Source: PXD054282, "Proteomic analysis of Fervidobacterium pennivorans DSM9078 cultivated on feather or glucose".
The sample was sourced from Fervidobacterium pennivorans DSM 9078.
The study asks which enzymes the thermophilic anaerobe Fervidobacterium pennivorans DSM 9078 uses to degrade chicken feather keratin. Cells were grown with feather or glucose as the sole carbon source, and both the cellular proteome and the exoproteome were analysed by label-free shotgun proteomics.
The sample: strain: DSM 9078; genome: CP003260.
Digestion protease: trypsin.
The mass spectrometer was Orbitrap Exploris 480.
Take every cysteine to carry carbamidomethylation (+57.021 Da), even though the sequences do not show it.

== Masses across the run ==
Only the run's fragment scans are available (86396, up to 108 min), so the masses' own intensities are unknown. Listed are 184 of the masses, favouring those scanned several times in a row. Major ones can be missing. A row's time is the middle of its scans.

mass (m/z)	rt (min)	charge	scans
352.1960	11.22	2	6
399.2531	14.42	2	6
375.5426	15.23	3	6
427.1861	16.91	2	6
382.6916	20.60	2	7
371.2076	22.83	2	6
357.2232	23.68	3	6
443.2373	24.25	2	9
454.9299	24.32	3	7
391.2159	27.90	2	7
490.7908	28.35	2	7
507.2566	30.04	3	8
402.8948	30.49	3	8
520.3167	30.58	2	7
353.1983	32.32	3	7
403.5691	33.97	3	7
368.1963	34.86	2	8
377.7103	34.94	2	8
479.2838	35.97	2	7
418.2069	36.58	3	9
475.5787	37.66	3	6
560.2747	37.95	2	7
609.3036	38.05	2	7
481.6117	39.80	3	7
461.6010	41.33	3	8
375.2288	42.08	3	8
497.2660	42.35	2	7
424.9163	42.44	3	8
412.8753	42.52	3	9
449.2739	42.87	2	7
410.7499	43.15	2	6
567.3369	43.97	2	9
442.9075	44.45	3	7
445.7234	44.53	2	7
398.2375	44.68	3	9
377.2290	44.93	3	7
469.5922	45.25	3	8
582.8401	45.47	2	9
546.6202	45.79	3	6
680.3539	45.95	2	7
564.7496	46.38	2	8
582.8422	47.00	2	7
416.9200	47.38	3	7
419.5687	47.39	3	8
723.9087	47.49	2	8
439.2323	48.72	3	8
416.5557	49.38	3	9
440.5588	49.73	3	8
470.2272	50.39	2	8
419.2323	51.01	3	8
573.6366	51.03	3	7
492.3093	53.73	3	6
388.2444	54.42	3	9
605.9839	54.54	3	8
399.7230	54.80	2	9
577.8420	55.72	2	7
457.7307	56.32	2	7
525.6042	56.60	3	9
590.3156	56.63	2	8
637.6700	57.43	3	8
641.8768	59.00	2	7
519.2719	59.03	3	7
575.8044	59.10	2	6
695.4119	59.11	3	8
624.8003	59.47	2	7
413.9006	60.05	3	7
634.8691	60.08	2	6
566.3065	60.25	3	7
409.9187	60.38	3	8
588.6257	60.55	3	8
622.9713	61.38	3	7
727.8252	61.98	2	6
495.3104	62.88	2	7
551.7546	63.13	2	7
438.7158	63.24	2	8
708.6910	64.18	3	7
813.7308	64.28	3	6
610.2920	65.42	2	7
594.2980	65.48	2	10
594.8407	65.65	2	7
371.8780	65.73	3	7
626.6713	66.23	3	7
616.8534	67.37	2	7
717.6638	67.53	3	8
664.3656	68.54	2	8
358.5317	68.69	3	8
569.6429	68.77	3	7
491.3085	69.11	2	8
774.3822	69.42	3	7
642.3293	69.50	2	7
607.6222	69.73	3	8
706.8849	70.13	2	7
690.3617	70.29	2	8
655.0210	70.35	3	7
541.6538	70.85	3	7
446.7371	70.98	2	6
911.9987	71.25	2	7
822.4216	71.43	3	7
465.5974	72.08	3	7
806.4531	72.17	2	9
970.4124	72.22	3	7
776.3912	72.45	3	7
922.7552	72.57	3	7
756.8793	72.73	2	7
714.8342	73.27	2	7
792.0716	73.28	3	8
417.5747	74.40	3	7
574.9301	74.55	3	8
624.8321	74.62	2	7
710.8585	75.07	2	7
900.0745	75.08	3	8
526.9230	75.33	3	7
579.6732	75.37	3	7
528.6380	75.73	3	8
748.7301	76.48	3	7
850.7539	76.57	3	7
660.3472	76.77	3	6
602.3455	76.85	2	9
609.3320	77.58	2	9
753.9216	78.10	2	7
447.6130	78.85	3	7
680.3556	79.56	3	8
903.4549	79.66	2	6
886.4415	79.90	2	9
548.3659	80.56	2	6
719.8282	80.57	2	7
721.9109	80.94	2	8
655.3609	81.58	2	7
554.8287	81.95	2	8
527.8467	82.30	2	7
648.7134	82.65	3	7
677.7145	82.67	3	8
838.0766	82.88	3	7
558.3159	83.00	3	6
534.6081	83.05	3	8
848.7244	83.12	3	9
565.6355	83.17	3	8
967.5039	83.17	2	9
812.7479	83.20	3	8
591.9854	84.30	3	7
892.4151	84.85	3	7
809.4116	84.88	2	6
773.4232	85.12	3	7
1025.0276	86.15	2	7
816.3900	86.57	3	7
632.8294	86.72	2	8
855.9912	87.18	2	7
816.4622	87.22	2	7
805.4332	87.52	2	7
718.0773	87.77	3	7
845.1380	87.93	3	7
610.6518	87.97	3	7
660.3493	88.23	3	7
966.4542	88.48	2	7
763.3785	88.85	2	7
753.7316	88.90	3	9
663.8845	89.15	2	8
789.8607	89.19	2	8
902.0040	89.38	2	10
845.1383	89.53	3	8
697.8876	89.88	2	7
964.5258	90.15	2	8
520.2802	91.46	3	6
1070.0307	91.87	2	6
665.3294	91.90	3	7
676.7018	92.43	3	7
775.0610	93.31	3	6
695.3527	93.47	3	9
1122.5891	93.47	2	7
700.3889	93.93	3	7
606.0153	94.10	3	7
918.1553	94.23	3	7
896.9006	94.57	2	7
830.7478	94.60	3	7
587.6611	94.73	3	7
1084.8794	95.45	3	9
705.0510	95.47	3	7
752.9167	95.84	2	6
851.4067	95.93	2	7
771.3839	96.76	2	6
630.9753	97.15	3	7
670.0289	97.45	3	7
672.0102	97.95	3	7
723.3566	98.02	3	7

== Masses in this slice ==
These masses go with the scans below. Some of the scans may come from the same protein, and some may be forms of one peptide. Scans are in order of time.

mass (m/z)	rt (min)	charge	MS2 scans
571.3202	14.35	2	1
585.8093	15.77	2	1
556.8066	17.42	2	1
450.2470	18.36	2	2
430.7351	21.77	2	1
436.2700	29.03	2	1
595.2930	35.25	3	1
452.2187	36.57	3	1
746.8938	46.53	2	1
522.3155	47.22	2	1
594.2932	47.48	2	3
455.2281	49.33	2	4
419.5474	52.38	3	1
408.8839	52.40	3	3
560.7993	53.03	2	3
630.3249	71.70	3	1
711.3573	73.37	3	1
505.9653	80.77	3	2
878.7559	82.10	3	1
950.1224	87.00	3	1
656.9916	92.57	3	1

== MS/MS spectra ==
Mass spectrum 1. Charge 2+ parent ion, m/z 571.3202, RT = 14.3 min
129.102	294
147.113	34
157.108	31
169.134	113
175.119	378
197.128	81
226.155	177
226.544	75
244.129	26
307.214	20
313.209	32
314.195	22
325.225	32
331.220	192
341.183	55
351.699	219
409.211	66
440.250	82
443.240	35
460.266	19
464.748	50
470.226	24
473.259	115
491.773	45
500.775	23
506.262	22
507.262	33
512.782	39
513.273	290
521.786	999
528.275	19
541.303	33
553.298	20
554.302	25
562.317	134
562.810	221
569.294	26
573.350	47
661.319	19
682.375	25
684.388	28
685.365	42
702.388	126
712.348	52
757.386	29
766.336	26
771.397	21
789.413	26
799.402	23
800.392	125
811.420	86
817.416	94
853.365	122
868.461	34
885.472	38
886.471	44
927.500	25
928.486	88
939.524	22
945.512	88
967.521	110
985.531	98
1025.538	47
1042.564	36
Likeliest peptide: VPKDEIERR, probability 99%
Protein: Carbohydrate ABC transporter ATP-binding protein, CUT1 family (Ferpe_0412, H9UAK9)
Fragment annotation: 157.108 = y_1-H2O, 169.134 = a_2, 175.119 = y_1, 197.128 = b_2, 226.155 = internal-PK, 244.129 = internal-KD, 307.214 = b_3-H2O, 313.209 = y_2-H2O, 314.195 = y_2-NH3, 325.225 = b_3, 331.220 = y_2, 341.183 = internal-PKD, 351.699 = y_5²⁺, 409.211 = y_6²⁺, 440.250 = b_4, 443.240 = y_3-NH3, 460.266 = y_3, 464.748 = y_7-NH3²⁺, 470.226 = internal-PKDE, 473.259 = y_7²⁺, 512.782 = y_8-H2O²⁺, 513.273 = y_8-NH3²⁺, 521.786 = y_8²⁺, 528.275 = internal-EIER, 562.317 = precursor-H2O²⁺, 562.810 = precursor-NH3²⁺, 569.294 = b_5, 573.350 = y_4, 682.375 = b_6, 685.365 = y_5-NH3, 702.388 = y_5, 712.348 = internal-PKDEIE, 799.402 = y_6-H2O, 800.392 = y_6-NH3, 811.420 = b_7, 817.416 = y_6, 927.500 = y_7-H2O, 928.486 = y_7-NH3, 939.524 = a_8, 945.512 = y_7, 967.521 = b_8, 1025.538 = y_8-NH3, 1042.564 = y_8

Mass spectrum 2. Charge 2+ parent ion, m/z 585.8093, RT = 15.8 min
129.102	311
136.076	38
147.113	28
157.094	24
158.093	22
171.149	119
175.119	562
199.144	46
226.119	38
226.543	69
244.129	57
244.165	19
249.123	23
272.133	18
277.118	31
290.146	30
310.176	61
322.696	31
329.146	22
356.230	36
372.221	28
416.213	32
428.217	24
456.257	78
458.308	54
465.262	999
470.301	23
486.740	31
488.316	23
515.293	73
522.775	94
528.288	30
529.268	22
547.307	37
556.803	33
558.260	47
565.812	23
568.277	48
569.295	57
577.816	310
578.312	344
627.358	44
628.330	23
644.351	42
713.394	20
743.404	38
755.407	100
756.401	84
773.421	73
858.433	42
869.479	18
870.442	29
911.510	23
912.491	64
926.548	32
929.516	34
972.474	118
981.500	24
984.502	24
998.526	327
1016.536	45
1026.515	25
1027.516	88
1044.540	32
Likeliest peptide: VVNDVEPKDR, probability 99%
Protein: Carbohydrate ABC transporter ATP-binding protein, CUT1 family (Ferpe_0412, H9UAK9)
Fragment annotation: 158.093 = y_1-NH3, 171.149 = a_2, 175.119 = y_1, 199.144 = b_2, 272.133 = y_2-H2O, 290.146 = y_2, 329.146 = internal-VND, 428.217 = b_4, 486.740 = y_8²⁺, 515.293 = y_4, 743.404 = y_6, 858.433 = y_7, 972.474 = y_8

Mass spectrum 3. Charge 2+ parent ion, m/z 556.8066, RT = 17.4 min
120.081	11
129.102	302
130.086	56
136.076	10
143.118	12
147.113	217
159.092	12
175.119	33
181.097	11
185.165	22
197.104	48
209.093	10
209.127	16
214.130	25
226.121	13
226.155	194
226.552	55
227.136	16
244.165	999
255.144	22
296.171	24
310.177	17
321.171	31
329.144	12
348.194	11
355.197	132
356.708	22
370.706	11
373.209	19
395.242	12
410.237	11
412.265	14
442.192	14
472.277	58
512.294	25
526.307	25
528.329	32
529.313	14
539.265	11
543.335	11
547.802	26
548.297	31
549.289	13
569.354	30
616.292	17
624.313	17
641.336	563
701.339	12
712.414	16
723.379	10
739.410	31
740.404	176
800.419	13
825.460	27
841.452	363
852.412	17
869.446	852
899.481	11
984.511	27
Likeliest peptide: GRVVNDVEPK, probability 99%
Protein: Carbohydrate ABC transporter ATP-binding protein, CUT1 family (Ferpe_0412, H9UAK9)
Fragment annotation: 129.102 = y_1-H2O, 130.086 = y_1-NH3, 147.113 = y_1, 197.104 = b_2-NH3, 214.130 = b_2, 226.155 = y_2-H2O, 227.136 = y_2-NH3, 244.165 = y_2, 255.144 = b_5-NH3²⁺, 296.171 = b_3-NH3, 321.171 = b_6²⁺, 329.144 = internal-VND, 355.197 = y_3-H2O, 370.706 = b_7²⁺, 373.209 = y_3, 395.242 = b_4-NH3, 412.265 = b_4, 472.277 = y_4, 526.307 = b_5, 547.802 = precursor-H2O²⁺, 548.297 = precursor-NH3²⁺, 624.313 = b_6-NH3, 641.336 = b_6, 701.339 = y_6, 712.414 = a_7, 723.379 = b_7-NH3, 740.404 = b_7, 800.419 = y_7, 841.452 = a_8, 852.412 = b_8-NH3, 869.446 = b_8, 899.481 = y_8

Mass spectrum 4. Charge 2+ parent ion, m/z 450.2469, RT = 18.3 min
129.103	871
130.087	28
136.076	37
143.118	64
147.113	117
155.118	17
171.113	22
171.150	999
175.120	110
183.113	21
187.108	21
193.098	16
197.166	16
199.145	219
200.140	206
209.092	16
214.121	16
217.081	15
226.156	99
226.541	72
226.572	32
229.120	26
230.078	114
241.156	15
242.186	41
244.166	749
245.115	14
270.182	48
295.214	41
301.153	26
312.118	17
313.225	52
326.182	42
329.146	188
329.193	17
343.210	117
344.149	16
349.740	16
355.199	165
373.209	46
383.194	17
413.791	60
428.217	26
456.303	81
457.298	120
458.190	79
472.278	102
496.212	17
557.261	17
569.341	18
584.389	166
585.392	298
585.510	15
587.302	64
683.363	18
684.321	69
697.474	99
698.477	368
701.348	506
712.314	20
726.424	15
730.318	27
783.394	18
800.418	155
Compared with scan 3, this peptide measures about 213.12 Da lighter. Recurring here: scan 3's y_1, y_2, y_3, y_4, y_6 and y_7. Moved by the same mass: scan 3's b_4 to 199.145 (b_2 here), b_6 to 428.217 (b_4 here).
Likeliest peptide: VVNDVEPK, probability 99%
Protein: Carbohydrate ABC transporter ATP-binding protein, CUT1 family (Ferpe_0412, H9UAK9)
Fragment annotation: 129.103 = y_1-H2O, 130.087 = y_1-NH3, 147.113 = y_1, 171.150 = a_2, 199.145 = b_2, 214.121 = internal-VN, 226.156 = y_2-H2O, 229.120 = internal-VE, 230.078 = internal-ND, 244.166 = y_2, 329.146 = internal-VND, 344.149 = internal-DVE, 355.199 = y_3-H2O, 373.209 = y_3, 428.217 = b_4, 458.190 = internal-NDVE, 472.278 = y_4, 587.302 = y_5, 684.321 = y_6-NH3, 701.348 = y_6, 783.394 = y_7-NH3, 800.418 = y_7
Probably mixed in: AKIKIPAR, charge 2, m/z 448.81; its peaks: 175.120 = y_1, 200.140 = b_2, 313.225 = b_3, 343.210 = y_3, 584.389 = y_5, 697.474 = y_6

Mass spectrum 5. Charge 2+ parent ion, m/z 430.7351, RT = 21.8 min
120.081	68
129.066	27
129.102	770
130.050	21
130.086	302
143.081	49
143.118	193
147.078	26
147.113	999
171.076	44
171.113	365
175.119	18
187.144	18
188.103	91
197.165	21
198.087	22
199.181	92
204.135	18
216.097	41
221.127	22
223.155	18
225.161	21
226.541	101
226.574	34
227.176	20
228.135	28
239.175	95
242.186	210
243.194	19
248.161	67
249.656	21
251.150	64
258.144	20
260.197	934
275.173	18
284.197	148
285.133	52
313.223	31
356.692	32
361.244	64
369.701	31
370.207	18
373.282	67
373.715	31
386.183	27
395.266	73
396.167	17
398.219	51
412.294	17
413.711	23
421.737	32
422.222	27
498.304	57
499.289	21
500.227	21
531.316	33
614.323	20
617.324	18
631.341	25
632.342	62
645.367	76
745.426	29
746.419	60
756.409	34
Likeliest peptide: NTFHLTK, probability 99%
Protein: ABC-type transport system involved in Fe-S cluster assembly, permease component (Ferpe_0528, H9UAX3)
Fragment annotation: 120.081 = imm F, 129.102 = y_1-H2O, 130.086 = y_1-NH3, 147.113 = y_1, 188.103 = a_2, 198.087 = b_2-H2O, 216.097 = b_2, 248.161 = y_2, 249.656 = y_4²⁺, 361.244 = y_3, 373.715 = y_6²⁺, 386.183 = internal-TFH, 398.219 = internal-FHL, 421.737 = precursor-H2O²⁺, 422.222 = precursor-NH3²⁺, 498.304 = y_4, 500.227 = b_4, 645.367 = y_5, 746.419 = y_6

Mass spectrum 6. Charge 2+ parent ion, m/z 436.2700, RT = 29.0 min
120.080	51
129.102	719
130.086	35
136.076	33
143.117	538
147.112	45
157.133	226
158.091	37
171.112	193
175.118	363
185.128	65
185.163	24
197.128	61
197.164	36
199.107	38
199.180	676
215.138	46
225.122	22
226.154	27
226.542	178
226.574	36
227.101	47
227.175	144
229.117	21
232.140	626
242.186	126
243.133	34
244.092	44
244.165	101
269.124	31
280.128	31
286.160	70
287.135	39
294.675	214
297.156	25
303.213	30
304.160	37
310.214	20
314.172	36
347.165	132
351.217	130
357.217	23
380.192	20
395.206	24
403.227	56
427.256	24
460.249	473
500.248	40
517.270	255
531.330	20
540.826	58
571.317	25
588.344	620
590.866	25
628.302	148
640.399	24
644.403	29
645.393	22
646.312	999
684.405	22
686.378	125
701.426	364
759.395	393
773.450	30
Likeliest peptide: GIIKIDGR, probability 90%
Protein: Carbohydrate ABC transporter ATP-binding protein, CUT1 family (Ferpe_0412, H9UAK9)
Fragment annotation: 143.117 = a_2, 158.091 = y_1-NH3, 171.112 = b_2, 175.118 = y_1, 199.180 = internal-II-CO, 227.175 = internal-II, 229.117 = internal-ID, 232.140 = y_2, 242.186 = internal-IK, 286.160 = y_5-NH3²⁺, 294.675 = y_5²⁺, 347.165 = y_3, 351.217 = y_6²⁺, 460.249 = y_4, 571.317 = y_5-NH3, 588.344 = y_5, 640.399 = b_6, 684.405 = y_6-NH3, 701.426 = y_6

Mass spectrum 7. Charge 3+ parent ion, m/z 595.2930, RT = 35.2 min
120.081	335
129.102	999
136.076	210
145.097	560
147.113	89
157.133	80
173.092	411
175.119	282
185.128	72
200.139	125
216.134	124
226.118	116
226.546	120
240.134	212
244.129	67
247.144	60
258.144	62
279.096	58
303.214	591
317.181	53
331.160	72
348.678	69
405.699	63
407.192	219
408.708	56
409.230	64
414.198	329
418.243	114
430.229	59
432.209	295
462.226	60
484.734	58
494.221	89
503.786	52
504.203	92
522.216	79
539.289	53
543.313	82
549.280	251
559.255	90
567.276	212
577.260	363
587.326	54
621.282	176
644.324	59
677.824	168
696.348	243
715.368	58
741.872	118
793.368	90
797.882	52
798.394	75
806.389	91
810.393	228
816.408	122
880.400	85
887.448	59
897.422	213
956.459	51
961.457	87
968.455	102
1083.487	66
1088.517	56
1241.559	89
Likeliest peptide: TAEKLGTDASNFMDKR, probability 99%
Protein: ABC-type transport system involved in Fe-S cluster assembly, permease component (Ferpe_0528, H9UAX3)
Fragment annotation: 120.081 = imm F, 145.097 = a_2, 173.092 = b_2, 175.119 = y_1, 216.134 = internal-DK-CO, 240.134 = internal-EK-H2O, 244.129 = internal-DK, 258.144 = internal-EK, 303.214 = y_2, 348.678 = y_5²⁺, 405.699 = y_6²⁺, 408.708 = b_8²⁺, 418.243 = y_3, 430.229 = b_4, 484.734 = y_8²⁺, 543.313 = b_5, 549.280 = y_4, 621.282 = y_11²⁺, 677.824 = y_12²⁺, 696.348 = y_5, 741.872 = y_13²⁺, 793.368 = y_6-NH3, 797.882 = y_14-NH3²⁺, 798.394 = b_8-H2O, 806.389 = y_14²⁺, 810.393 = y_6, 816.408 = b_8, 880.400 = y_7-NH3, 887.448 = b_9, 897.422 = y_7, 956.459 = b_10-H2O, 968.455 = y_8, 1083.487 = y_9, 1088.517 = b_11, 1241.559 = y_11

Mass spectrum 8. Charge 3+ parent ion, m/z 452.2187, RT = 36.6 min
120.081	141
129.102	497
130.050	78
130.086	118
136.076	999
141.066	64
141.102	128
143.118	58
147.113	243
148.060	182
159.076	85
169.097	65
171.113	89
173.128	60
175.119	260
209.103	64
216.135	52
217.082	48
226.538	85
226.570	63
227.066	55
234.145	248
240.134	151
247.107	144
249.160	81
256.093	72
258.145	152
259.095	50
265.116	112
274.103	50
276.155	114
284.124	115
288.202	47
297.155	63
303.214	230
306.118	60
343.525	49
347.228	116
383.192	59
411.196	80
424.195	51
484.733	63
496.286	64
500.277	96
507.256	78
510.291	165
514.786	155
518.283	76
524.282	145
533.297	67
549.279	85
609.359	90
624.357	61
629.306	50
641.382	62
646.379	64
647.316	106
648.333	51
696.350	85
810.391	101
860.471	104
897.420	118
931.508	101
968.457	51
Against scan 7, the neutral mass is about 429.22 Da lighter. Recurring here: scan 7's y_1, y_2, y_4, y_5, y_6, y_7, y_8 and y_8²⁺.
Likeliest peptide: LGTDASNFMDKR, probability 99%
Protein: ABC-type transport system involved in Fe-S cluster assembly, permease component (Ferpe_0528, H9UAX3)
Fragment annotation: 120.081 = imm F, 143.118 = a_2, 171.113 = b_2, 175.119 = y_1, 303.214 = y_2, 484.733 = y_8²⁺, 549.279 = y_4, 696.350 = y_5, 810.391 = y_6, 897.420 = y_7, 968.457 = y_8

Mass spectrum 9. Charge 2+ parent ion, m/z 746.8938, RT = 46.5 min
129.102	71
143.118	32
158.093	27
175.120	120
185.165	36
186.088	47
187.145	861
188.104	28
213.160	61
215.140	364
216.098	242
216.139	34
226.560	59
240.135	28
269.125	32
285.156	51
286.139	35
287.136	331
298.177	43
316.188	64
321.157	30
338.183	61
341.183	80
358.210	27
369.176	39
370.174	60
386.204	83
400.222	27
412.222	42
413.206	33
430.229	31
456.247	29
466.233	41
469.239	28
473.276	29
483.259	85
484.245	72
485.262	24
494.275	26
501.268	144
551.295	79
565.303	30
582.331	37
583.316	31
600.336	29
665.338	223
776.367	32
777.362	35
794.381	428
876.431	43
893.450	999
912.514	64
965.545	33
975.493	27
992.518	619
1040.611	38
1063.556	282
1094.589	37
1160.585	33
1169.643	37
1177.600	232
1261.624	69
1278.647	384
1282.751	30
Likeliest peptide: TITNAVVENGGVYR, probability 99%
Protein: ABC-type transport system involved in Fe-S cluster assembly, permease component (Ferpe_0528, H9UAX3)
Fragment annotation: 158.093 = y_1-NH3, 175.120 = y_1, 186.088 = internal-NA, 187.145 = a_2, 188.104 = internal-TN-CO, 215.140 = b_2, 216.098 = internal-TN, 269.125 = internal-TNA-H2O, 285.156 = internal-NAV, 287.136 = internal-TNA, 298.177 = b_3-H2O, 316.188 = b_3, 321.157 = y_2-NH3, 338.183 = y_2, 386.204 = internal-TNAV, 400.222 = internal-ITNA, 412.222 = b_4-H2O, 413.206 = b_4-NH3, 430.229 = b_4, 473.276 = a_5, 483.259 = b_5-H2O, 484.245 = b_5-NH3, 494.275 = y_4, 501.268 = b_5, 551.295 = y_5, 582.331 = b_6-H2O, 583.316 = b_6-NH3, 600.336 = b_6, 665.338 = y_6, 776.367 = y_7-H2O, 794.381 = y_7, 876.431 = y_8-NH3, 893.450 = y_8, 975.493 = y_9-NH3, 992.518 = y_9, 1063.556 = y_10, 1177.600 = y_11, 1261.624 = y_12-NH3, 1278.647 = y_12

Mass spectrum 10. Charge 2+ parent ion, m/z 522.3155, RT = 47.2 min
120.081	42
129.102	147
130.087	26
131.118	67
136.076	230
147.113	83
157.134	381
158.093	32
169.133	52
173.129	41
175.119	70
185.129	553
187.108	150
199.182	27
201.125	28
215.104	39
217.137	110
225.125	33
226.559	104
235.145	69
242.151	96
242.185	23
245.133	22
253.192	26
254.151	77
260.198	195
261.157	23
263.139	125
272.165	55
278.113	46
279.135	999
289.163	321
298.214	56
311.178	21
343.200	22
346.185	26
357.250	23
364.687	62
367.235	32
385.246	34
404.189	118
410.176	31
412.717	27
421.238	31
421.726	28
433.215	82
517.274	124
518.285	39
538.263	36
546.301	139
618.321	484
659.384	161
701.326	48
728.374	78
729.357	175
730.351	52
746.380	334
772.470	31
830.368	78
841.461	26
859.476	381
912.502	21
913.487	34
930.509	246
Likeliest peptide: IASIIISGNR, probability 99%
Protein: ABC-type transport system involved in Fe-S cluster assembly, permease component (Ferpe_0528, H9UAX3)
Fragment annotation: 157.134 = a_2, 158.093 = y_1-NH3, 175.119 = y_1, 185.129 = b_2, 254.151 = b_3-H2O, 289.163 = y_2, 346.185 = y_3, 357.250 = a_4, 367.235 = b_4-H2O, 385.246 = b_4, 433.215 = y_4, 546.301 = y_5, 659.384 = y_6, 772.470 = y_7
Probably mixed in: IALQTLDGGR, charge 2, m/z 522.30; its peaks: 298.214 = b_3, 404.189 = y_4, 517.274 = y_5, 618.321 = y_6, 746.380 = y_7, 930.509 = y_9

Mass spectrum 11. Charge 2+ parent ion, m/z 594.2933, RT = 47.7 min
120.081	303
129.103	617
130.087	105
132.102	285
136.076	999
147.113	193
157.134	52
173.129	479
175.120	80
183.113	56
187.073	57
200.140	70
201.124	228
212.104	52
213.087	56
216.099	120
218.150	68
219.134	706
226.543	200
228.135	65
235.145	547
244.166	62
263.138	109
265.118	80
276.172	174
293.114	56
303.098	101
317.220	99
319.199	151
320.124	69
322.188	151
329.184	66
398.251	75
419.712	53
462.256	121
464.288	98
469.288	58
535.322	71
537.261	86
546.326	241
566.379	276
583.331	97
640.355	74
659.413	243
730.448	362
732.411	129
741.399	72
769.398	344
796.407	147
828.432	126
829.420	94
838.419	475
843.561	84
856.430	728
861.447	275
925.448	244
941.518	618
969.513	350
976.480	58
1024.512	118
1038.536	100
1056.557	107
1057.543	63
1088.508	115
Likeliest peptide: VYENM[+15.9949]AFGLK, probability 90%
Protein: Carbohydrate ABC transporter ATP-binding protein, CUT1 family (Ferpe_0412, H9UAK9)
Fragment annotation: 120.081 = imm F, 129.103 = y_1-H2O, 130.087 = y_1-NH3, 136.076 = imm Y, 147.113 = y_1, 235.145 = a_2, 263.138 = b_2, 317.220 = y_3, 464.288 = y_4, 535.322 = y_5, 732.411 = y_7-CH4SO, 796.407 = y_7, 861.447 = y_8-CH4SO, 925.448 = y_8, 1024.512 = y_9-CH4SO, 1088.508 = y_9

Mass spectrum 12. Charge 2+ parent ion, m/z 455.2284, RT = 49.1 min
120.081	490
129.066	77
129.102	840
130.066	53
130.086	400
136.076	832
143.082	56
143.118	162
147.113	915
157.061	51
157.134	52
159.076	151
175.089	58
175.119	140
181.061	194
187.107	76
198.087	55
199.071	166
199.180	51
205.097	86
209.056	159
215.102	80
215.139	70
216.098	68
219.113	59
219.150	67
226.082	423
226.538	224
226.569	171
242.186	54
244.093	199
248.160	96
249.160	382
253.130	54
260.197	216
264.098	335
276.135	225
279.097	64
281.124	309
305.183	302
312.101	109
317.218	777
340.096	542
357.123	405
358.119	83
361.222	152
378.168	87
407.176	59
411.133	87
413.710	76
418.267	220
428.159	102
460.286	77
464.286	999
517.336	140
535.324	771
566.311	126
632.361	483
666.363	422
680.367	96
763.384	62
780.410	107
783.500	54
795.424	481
Compared with scan 11, the neutral mass is about 278.13 Da lighter. The peaks in common include that scan's y_1, y_3, y_4 and y_5.
Likeliest peptide: ENMAFGLK, probability 99%
Protein: Carbohydrate ABC transporter ATP-binding protein, CUT1 family (Ferpe_0412, H9UAK9)
Fragment annotation: 120.081 = imm F, 129.102 = y_1-H2O, 130.086 = y_1-NH3, 147.113 = y_1, 205.097 = internal-FG, 216.098 = a_2, 219.113 = internal-AF, 226.082 = b_2-H2O, 242.186 = y_2-H2O, 244.093 = b_2, 260.197 = y_2, 276.135 = internal-AFG, 317.218 = y_3, 357.123 = b_3-H2O, 407.176 = internal-MAFG, 428.159 = b_4-H2O, 464.286 = y_4, 535.324 = y_5, 666.363 = y_6, 763.384 = y_7-NH3, 780.410 = y_7

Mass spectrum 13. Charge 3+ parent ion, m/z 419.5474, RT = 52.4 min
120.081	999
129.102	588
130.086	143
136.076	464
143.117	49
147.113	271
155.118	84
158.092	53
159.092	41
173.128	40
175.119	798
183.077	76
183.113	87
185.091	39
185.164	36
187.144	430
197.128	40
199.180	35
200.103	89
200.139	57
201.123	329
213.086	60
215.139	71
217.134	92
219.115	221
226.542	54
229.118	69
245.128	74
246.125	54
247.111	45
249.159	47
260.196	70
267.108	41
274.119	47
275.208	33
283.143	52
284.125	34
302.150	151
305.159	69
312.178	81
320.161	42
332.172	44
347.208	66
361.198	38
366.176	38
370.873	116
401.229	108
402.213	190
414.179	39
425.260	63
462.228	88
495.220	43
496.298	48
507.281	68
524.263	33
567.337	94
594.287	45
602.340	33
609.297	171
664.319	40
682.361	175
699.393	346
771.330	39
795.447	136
Likeliest peptide: unassigned

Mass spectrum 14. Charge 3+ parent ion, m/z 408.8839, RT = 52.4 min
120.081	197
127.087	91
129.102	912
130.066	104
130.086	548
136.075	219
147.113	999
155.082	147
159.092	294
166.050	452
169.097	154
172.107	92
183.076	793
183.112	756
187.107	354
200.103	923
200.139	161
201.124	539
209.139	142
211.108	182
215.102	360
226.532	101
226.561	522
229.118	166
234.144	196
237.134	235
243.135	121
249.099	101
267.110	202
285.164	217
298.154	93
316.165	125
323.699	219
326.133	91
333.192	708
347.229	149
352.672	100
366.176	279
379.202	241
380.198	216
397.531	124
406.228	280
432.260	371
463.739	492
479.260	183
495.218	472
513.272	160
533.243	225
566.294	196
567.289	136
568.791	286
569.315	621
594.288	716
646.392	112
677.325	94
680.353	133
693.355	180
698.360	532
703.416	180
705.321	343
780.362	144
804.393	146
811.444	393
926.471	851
Likeliest peptide: AQVDLEHVWK, probability 99%
Protein: Carbohydrate ABC transporter ATP-binding protein, CUT1 family (Ferpe_0412, H9UAK9)
Fragment annotation: 129.102 = y_1-H2O, 130.086 = y_1-NH3, 147.113 = y_1, 159.092 = imm W, 172.107 = a_2, 183.076 = b_2-NH3, 187.107 = internal-VD-CO, 200.103 = b_2, 201.124 = internal-DL-CO, 209.139 = internal-HV-CO, 215.102 = internal-VD, 229.118 = internal-DL, 237.134 = internal-HV, 243.135 = internal-LE, 249.099 = internal-EH-H2O, 267.110 = internal-EH, 285.164 = y_4²⁺, 316.165 = y_2-NH3, 333.192 = y_2, 366.176 = internal-EHV, 406.228 = y_6²⁺, 432.260 = y_3, 463.739 = y_7²⁺, 479.260 = internal-LEHV, 495.218 = internal-DLEH, 513.272 = y_8²⁺, 568.791 = y_9-NH3²⁺, 569.315 = y_4, 680.353 = y_5-H2O, 698.360 = y_5, 811.444 = y_6, 926.471 = y_7

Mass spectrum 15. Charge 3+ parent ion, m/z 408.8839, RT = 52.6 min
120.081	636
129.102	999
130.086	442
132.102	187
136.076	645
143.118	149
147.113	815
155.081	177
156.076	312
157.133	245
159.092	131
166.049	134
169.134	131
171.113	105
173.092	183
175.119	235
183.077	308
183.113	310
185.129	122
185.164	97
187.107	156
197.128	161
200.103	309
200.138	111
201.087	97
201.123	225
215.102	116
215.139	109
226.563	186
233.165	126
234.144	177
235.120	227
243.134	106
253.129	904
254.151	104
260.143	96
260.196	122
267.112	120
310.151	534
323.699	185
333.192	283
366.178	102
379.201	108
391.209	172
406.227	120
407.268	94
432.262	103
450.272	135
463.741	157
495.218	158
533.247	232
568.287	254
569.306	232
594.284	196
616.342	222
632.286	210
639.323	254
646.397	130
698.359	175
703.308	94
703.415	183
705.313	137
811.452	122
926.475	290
The same precursor as scan 14 and at about the same time. Shared peaks include scan 14's y_1, y_2, y_3, y_5, y_6, y_6²⁺, y_7 and y_7²⁺.
Likeliest peptide: AQVDLEHVWK, probability 99%
Protein: Carbohydrate ABC transporter ATP-binding protein, CUT1 family (Ferpe_0412, H9UAK9)
Fragment annotation: 129.102 = y_1-H2O, 130.086 = y_1-NH3, 147.113 = y_1, 159.092 = imm W, 183.077 = b_2-NH3, 200.103 = b_2, 333.192 = y_2, 366.178 = internal-EHV, 406.227 = y_6²⁺, 432.262 = y_3, 463.741 = y_7²⁺, 495.218 = internal-DLEH, 698.359 = y_5, 811.452 = y_6, 926.475 = y_7

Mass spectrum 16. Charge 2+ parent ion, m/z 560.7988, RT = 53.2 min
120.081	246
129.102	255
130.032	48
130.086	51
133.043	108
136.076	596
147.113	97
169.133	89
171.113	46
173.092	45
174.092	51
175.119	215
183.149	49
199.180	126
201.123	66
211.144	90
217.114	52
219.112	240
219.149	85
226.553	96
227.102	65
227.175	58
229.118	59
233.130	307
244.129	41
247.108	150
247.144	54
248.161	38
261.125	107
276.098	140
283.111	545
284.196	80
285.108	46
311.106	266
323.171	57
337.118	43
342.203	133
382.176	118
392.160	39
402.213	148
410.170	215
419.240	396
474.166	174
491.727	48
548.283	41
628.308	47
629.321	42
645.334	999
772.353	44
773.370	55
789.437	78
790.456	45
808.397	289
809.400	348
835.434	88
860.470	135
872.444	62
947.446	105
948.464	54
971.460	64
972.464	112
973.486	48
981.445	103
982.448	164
Likeliest peptide: M[+15.9949]IAGLEEITK, probability 90%
Protein: Carbohydrate ABC transporter ATP-binding protein, CUT1 family (Ferpe_0412, H9UAK9)
Fragment annotation: 129.102 = y_1-H2O, 130.086 = y_1-NH3, 147.113 = y_1, 233.130 = a_2, 248.161 = y_2, 261.125 = b_2, 789.437 = y_7, 860.470 = y_8
Probably mixed in: M[+15.9949]YYPEPFR, charge 2, m/z 559.75; its peaks: 175.119 = y_1, 311.106 = b_2, 419.240 = y_3, 474.166 = b_3, 548.283 = y_4, 645.334 = y_5, 808.397 = y_6, 971.460 = y_7

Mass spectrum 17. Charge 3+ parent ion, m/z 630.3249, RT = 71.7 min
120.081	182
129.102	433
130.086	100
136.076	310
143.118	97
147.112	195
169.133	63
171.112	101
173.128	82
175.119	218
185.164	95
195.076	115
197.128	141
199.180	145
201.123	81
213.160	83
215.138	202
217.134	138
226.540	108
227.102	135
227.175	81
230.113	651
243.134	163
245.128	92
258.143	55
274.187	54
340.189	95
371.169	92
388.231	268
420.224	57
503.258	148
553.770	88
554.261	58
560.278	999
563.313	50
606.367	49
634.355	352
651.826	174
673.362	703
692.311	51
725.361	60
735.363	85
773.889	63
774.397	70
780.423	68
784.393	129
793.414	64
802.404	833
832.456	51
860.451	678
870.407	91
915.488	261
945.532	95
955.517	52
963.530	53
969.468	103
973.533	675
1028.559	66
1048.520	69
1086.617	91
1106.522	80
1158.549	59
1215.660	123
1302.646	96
Likeliest peptide: TQIPFPVHVCTGYLEK, probability 99%
Protein: ABC-type transport system involved in Fe-S cluster assembly, permease component (Ferpe_0528, H9UAX3)
Fragment annotation: 120.081 = imm F, 129.102 = y_1-H2O, 130.086 = y_1-NH3, 136.076 = imm Y, 147.112 = y_1, 230.113 = b_2, 258.143 = y_2-H2O, 553.770 = y_9²⁺, 651.826 = y_11²⁺, 725.361 = y_12²⁺, 773.889 = y_13²⁺, 774.397 = y_13²⁺ M+1, 870.407 = y_7, 969.468 = y_8, 1106.522 = y_9, 1302.646 = y_11

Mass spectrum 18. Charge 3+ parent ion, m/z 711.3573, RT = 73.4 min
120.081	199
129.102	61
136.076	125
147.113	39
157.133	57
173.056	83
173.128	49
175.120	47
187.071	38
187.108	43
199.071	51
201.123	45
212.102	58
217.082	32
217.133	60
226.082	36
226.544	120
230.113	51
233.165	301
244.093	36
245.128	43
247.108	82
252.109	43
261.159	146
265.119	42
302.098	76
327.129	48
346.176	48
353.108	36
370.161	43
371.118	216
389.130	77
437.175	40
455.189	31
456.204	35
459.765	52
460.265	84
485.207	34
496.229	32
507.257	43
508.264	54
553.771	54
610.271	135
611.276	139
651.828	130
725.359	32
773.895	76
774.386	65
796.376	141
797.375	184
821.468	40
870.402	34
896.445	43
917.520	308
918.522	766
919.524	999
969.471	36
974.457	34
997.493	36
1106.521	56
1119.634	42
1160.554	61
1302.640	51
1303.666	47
Relative to scan 17, this peptide measures about 243.10 Da heavier. The peaks in common include that scan's y_7, y_8, y_9, y_9²⁺, y_11, y_11²⁺, y_12²⁺ and y_13²⁺.
Likeliest peptide: ENTQIPFPVHVCTGYLEK, probability 90%
Protein: ABC-type transport system involved in Fe-S cluster assembly, permease component (Ferpe_0528, H9UAX3)
Fragment annotation: 120.081 = imm F, 129.102 = y_1-H2O, 136.076 = imm Y, 147.113 = y_1, 226.082 = b_2-H2O, 244.093 = b_2, 327.129 = b_3-H2O, 455.189 = b_4-H2O, 553.771 = y_9²⁺, 651.828 = y_11²⁺, 725.359 = y_12²⁺, 773.895 = y_13²⁺, 870.402 = y_7, 969.471 = y_8, 1106.521 = y_9, 1302.640 = y_11

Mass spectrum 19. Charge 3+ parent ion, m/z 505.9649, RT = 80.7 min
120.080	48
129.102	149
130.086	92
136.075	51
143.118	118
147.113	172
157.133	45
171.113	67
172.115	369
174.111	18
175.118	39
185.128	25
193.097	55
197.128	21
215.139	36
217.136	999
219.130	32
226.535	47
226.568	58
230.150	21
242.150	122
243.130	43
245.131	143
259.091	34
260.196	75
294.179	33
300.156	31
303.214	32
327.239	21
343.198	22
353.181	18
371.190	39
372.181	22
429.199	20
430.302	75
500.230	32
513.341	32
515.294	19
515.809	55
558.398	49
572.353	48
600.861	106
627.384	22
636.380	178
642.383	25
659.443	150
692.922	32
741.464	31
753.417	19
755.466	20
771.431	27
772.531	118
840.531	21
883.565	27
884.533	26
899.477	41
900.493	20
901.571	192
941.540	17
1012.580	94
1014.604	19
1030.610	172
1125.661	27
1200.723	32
Likeliest peptide: MIAGLEEITKGIIK, probability 99%
Protein: Carbohydrate ABC transporter ATP-binding protein, CUT1 family (Ferpe_0412, H9UAK9)
Fragment annotation: 129.102 = y_1-H2O, 130.086 = y_1-NH3, 143.118 = internal-GL-CO, 147.113 = y_1, 157.133 = internal-IA-CO, 171.113 = internal-GL, 185.128 = internal-IA, 197.128 = internal-IT-H2O, 215.139 = internal-IT, 217.136 = a_2, 230.150 = internal-TK, 242.150 = internal-IAG, 245.131 = b_2, 259.091 = internal-EE, 260.196 = y_2, 300.156 = internal-GLE, 371.190 = internal-AGLE, 429.199 = internal-GLEE, 430.302 = y_4, 515.809 = y_9²⁺, 558.398 = y_5, 572.353 = y_10²⁺, 600.861 = y_11²⁺, 636.380 = y_12²⁺, 659.443 = y_6, 692.922 = y_13²⁺, 772.531 = y_7, 883.565 = y_8-H2O, 884.533 = y_8-NH3, 901.571 = y_8, 1030.610 = y_9, 1200.723 = y_11

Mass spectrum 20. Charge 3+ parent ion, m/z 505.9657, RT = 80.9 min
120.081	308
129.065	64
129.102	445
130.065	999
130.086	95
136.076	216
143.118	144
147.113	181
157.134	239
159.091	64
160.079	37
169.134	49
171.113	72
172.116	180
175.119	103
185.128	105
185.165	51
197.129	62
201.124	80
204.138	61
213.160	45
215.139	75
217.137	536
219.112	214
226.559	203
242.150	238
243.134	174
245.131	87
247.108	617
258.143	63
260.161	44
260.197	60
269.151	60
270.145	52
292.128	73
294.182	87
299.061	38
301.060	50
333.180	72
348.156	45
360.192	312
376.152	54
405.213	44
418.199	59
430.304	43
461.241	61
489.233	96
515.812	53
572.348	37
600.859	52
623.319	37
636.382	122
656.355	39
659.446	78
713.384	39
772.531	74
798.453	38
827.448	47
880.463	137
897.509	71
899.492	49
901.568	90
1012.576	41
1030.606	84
The same precursor as scan 19 and at about the same time. Shared peaks include scan 19's y_6, y_7, y_8, y_9, y_9²⁺, y_10²⁺, y_11²⁺ and y_12²⁺.
Likeliest peptide: MIAGLEEITKGIIK, probability 99%
Protein: Carbohydrate ABC transporter ATP-binding protein, CUT1 family (Ferpe_0412, H9UAK9)
Fragment annotation: 129.102 = y_1-H2O, 130.086 = y_1-NH3, 147.113 = y_1, 217.137 = a_2, 245.131 = b_2, 260.197 = y_2, 430.304 = y_4, 515.812 = y_9²⁺, 572.348 = y_10²⁺, 600.859 = y_11²⁺, 636.382 = y_12²⁺, 659.446 = y_6, 772.531 = y_7, 901.568 = y_8, 1030.606 = y_9

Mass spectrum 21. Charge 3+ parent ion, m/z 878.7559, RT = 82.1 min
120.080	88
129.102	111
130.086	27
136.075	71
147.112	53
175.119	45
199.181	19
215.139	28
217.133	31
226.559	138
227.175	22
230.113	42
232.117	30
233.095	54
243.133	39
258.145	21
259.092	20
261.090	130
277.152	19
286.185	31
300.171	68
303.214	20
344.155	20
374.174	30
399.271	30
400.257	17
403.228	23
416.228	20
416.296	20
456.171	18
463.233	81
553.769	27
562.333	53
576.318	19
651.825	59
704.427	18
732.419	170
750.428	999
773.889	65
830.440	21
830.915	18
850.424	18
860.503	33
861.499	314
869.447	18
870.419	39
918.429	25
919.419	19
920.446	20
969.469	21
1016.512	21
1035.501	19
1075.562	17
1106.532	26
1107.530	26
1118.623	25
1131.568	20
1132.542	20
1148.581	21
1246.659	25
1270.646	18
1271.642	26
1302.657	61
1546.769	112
Against scan 18, this peptide measures about 502.20 Da heavier. Shared peaks include that scan's y_1, y_8, y_9, y_9²⁺, y_11, y_11²⁺ and y_13²⁺.
Likeliest peptide: MEIEENTQIPFPVHVCTGYLEK, probability 90%
Protein: ABC-type transport system involved in Fe-S cluster assembly, permease component (Ferpe_0528, H9UAX3)
Fragment annotation: 120.080 = imm F, 129.102 = y_1-H2O, 130.086 = y_1-NH3, 136.075 = imm Y, 147.112 = y_1, 233.095 = a_2, 258.145 = y_2-H2O, 261.090 = b_2, 344.155 = internal-NTQ, 374.174 = b_3, 553.769 = y_9²⁺, 651.825 = y_11²⁺, 773.889 = y_13²⁺, 830.440 = y_14²⁺, 969.469 = y_8, 1106.532 = y_9, 1107.530 = y_9 M+1, 1302.657 = y_11, 1546.769 = y_13

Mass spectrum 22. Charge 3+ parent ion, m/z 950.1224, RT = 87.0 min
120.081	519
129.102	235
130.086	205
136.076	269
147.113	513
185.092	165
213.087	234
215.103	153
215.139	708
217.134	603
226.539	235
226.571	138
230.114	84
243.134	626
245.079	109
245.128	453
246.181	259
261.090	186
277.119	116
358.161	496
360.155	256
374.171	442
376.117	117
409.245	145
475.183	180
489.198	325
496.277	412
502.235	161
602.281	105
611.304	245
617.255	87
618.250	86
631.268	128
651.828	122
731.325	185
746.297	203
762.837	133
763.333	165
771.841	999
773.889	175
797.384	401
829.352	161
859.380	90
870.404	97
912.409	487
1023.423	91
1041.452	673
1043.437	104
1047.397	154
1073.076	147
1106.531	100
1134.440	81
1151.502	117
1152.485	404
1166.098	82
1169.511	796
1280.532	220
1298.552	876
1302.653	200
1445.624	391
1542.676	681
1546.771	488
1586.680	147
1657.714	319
Against scan 21, the neutral mass is about 214.10 Da heavier. Recurring here: scan 21's y_1, y_9, y_11, y_11²⁺, y_13 and y_13²⁺. Shifted by that mass: that scan's b_2 to 475.183 (b_4 here).
Likeliest peptide: VDMEIEENTQIPFPVHVCTGYLEK, probability 90%
Protein: ABC-type transport system involved in Fe-S cluster assembly, permease component (Ferpe_0528, H9UAX3)
Fragment annotation: 120.081 = imm F, 129.102 = y_1-H2O, 130.086 = y_1-NH3, 136.076 = imm Y, 147.113 = y_1, 215.103 = b_2, 475.183 = b_4, 651.828 = y_11²⁺, 773.889 = y_13²⁺, 870.404 = y_7, 1043.437 = b_9-H2O, 1106.531 = y_9, 1302.653 = y_11, 1546.771 = y_13

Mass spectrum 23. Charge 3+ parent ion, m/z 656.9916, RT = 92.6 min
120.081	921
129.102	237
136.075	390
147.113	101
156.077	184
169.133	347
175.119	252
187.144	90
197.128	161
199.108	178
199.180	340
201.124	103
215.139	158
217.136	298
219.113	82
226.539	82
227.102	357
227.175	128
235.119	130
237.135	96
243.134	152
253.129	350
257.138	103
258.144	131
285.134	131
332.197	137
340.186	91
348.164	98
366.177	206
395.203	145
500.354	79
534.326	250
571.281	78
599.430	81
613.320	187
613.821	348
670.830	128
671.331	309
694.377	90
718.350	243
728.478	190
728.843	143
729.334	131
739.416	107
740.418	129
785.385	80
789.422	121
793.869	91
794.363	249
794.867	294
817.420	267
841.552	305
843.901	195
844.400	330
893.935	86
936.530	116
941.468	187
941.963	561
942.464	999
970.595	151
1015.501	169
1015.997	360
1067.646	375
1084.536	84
Likeliest peptide: DRDIAFVFQNYALYPH, probability 70%
Protein: Carbohydrate ABC transporter ATP-binding protein, CUT1 family (Ferpe_0412, H9UAK9), if the peptide is right
Fragment annotation: 120.081 = imm F, 136.075 = imm Y, 156.077 = y_1, 235.119 = y_2-H2O, 253.129 = y_2, 571.281 = b_5, 718.350 = b_6, 789.422 = a_7, 817.420 = b_7

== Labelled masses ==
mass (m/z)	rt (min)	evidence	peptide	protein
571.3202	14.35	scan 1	VPKDEIERR	Carbohydrate ABC transporter ATP-binding protein, CUT1 family (H9UAK9)
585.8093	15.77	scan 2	VVNDVEPKDR	Carbohydrate ABC transporter ATP-binding protein, CUT1 family (H9UAK9)
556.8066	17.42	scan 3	GRVVNDVEPK	Carbohydrate ABC transporter ATP-binding protein, CUT1 family (H9UAK9)
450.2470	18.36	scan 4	VVNDVEPK	Carbohydrate ABC transporter ATP-binding protein, CUT1 family (H9UAK9)
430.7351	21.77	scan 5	NTFHLTK	ABC-type transport system involved in Fe-S cluster assembly, permease component (H9UAX3)
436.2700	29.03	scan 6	GIIKIDGR	Carbohydrate ABC transporter ATP-binding protein, CUT1 family (H9UAK9)
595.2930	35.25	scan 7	TAEKLGTDASNFMDKR	ABC-type transport system involved in Fe-S cluster assembly, permease component (H9UAX3)
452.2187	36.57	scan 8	LGTDASNFMDKR	ABC-type transport system involved in Fe-S cluster assembly, permease component (H9UAX3)
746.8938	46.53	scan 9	TITNAVVENGGVYR	ABC-type transport system involved in Fe-S cluster assembly, permease component (H9UAX3)
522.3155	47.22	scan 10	IASIIISGNR	ABC-type transport system involved in Fe-S cluster assembly, permease component (H9UAX3)
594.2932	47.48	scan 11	VYENM[+15.9949]AFGLK	Carbohydrate ABC transporter ATP-binding protein, CUT1 family (H9UAK9)
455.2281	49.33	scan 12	ENMAFGLK	Carbohydrate ABC transporter ATP-binding protein, CUT1 family (H9UAK9)
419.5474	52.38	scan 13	unlabelled	-
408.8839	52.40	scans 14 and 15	AQVDLEHVWK	Carbohydrate ABC transporter ATP-binding protein, CUT1 family (H9UAK9)
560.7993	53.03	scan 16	M[+15.9949]IAGLEEITK	Carbohydrate ABC transporter ATP-binding protein, CUT1 family (H9UAK9)
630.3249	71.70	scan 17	TQIPFPVHVCTGYLEK	ABC-type transport system involved in Fe-S cluster assembly, permease component (H9UAX3)
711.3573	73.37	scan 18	ENTQIPFPVHVCTGYLEK	ABC-type transport system involved in Fe-S cluster assembly, permease component (H9UAX3)
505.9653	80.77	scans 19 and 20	MIAGLEEITKGIIK	Carbohydrate ABC transporter ATP-binding protein, CUT1 family (H9UAK9)
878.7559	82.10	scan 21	MEIEENTQIPFPVHVCTGYLEK	ABC-type transport system involved in Fe-S cluster assembly, permease component (H9UAX3)
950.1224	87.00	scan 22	VDMEIEENTQIPFPVHVCTGYLEK	ABC-type transport system involved in Fe-S cluster assembly, permease component (H9UAX3)
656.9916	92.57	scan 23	DRDIAFVFQNYALYPH (uncertain)	Carbohydrate ABC transporter ATP-binding protein, CUT1 family (H9UAK9), if the peptide is right

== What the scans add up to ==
- Scans 1, 2, 3, 4, 6, 11, 12, 14, 15, 16, 19 and 20: 10 peptides of Carbohydrate ABC transporter ATP-binding protein, CUT1 family (Ferpe_0412, H9UAK9). These scans cover residues 2-11, 49-76, 93-102 and 106-114 of its 369 residues. Scan 23 may belong here too.
- Scans 5, 7, 8, 9, 10, 17, 18, 21 and 22: 9 peptides of ABC-type transport system involved in Fe-S cluster assembly, permease component (Ferpe_0528, H9UAX3). These scans cover residues 13-38, 61-84 and 150-170 of its 315 residues.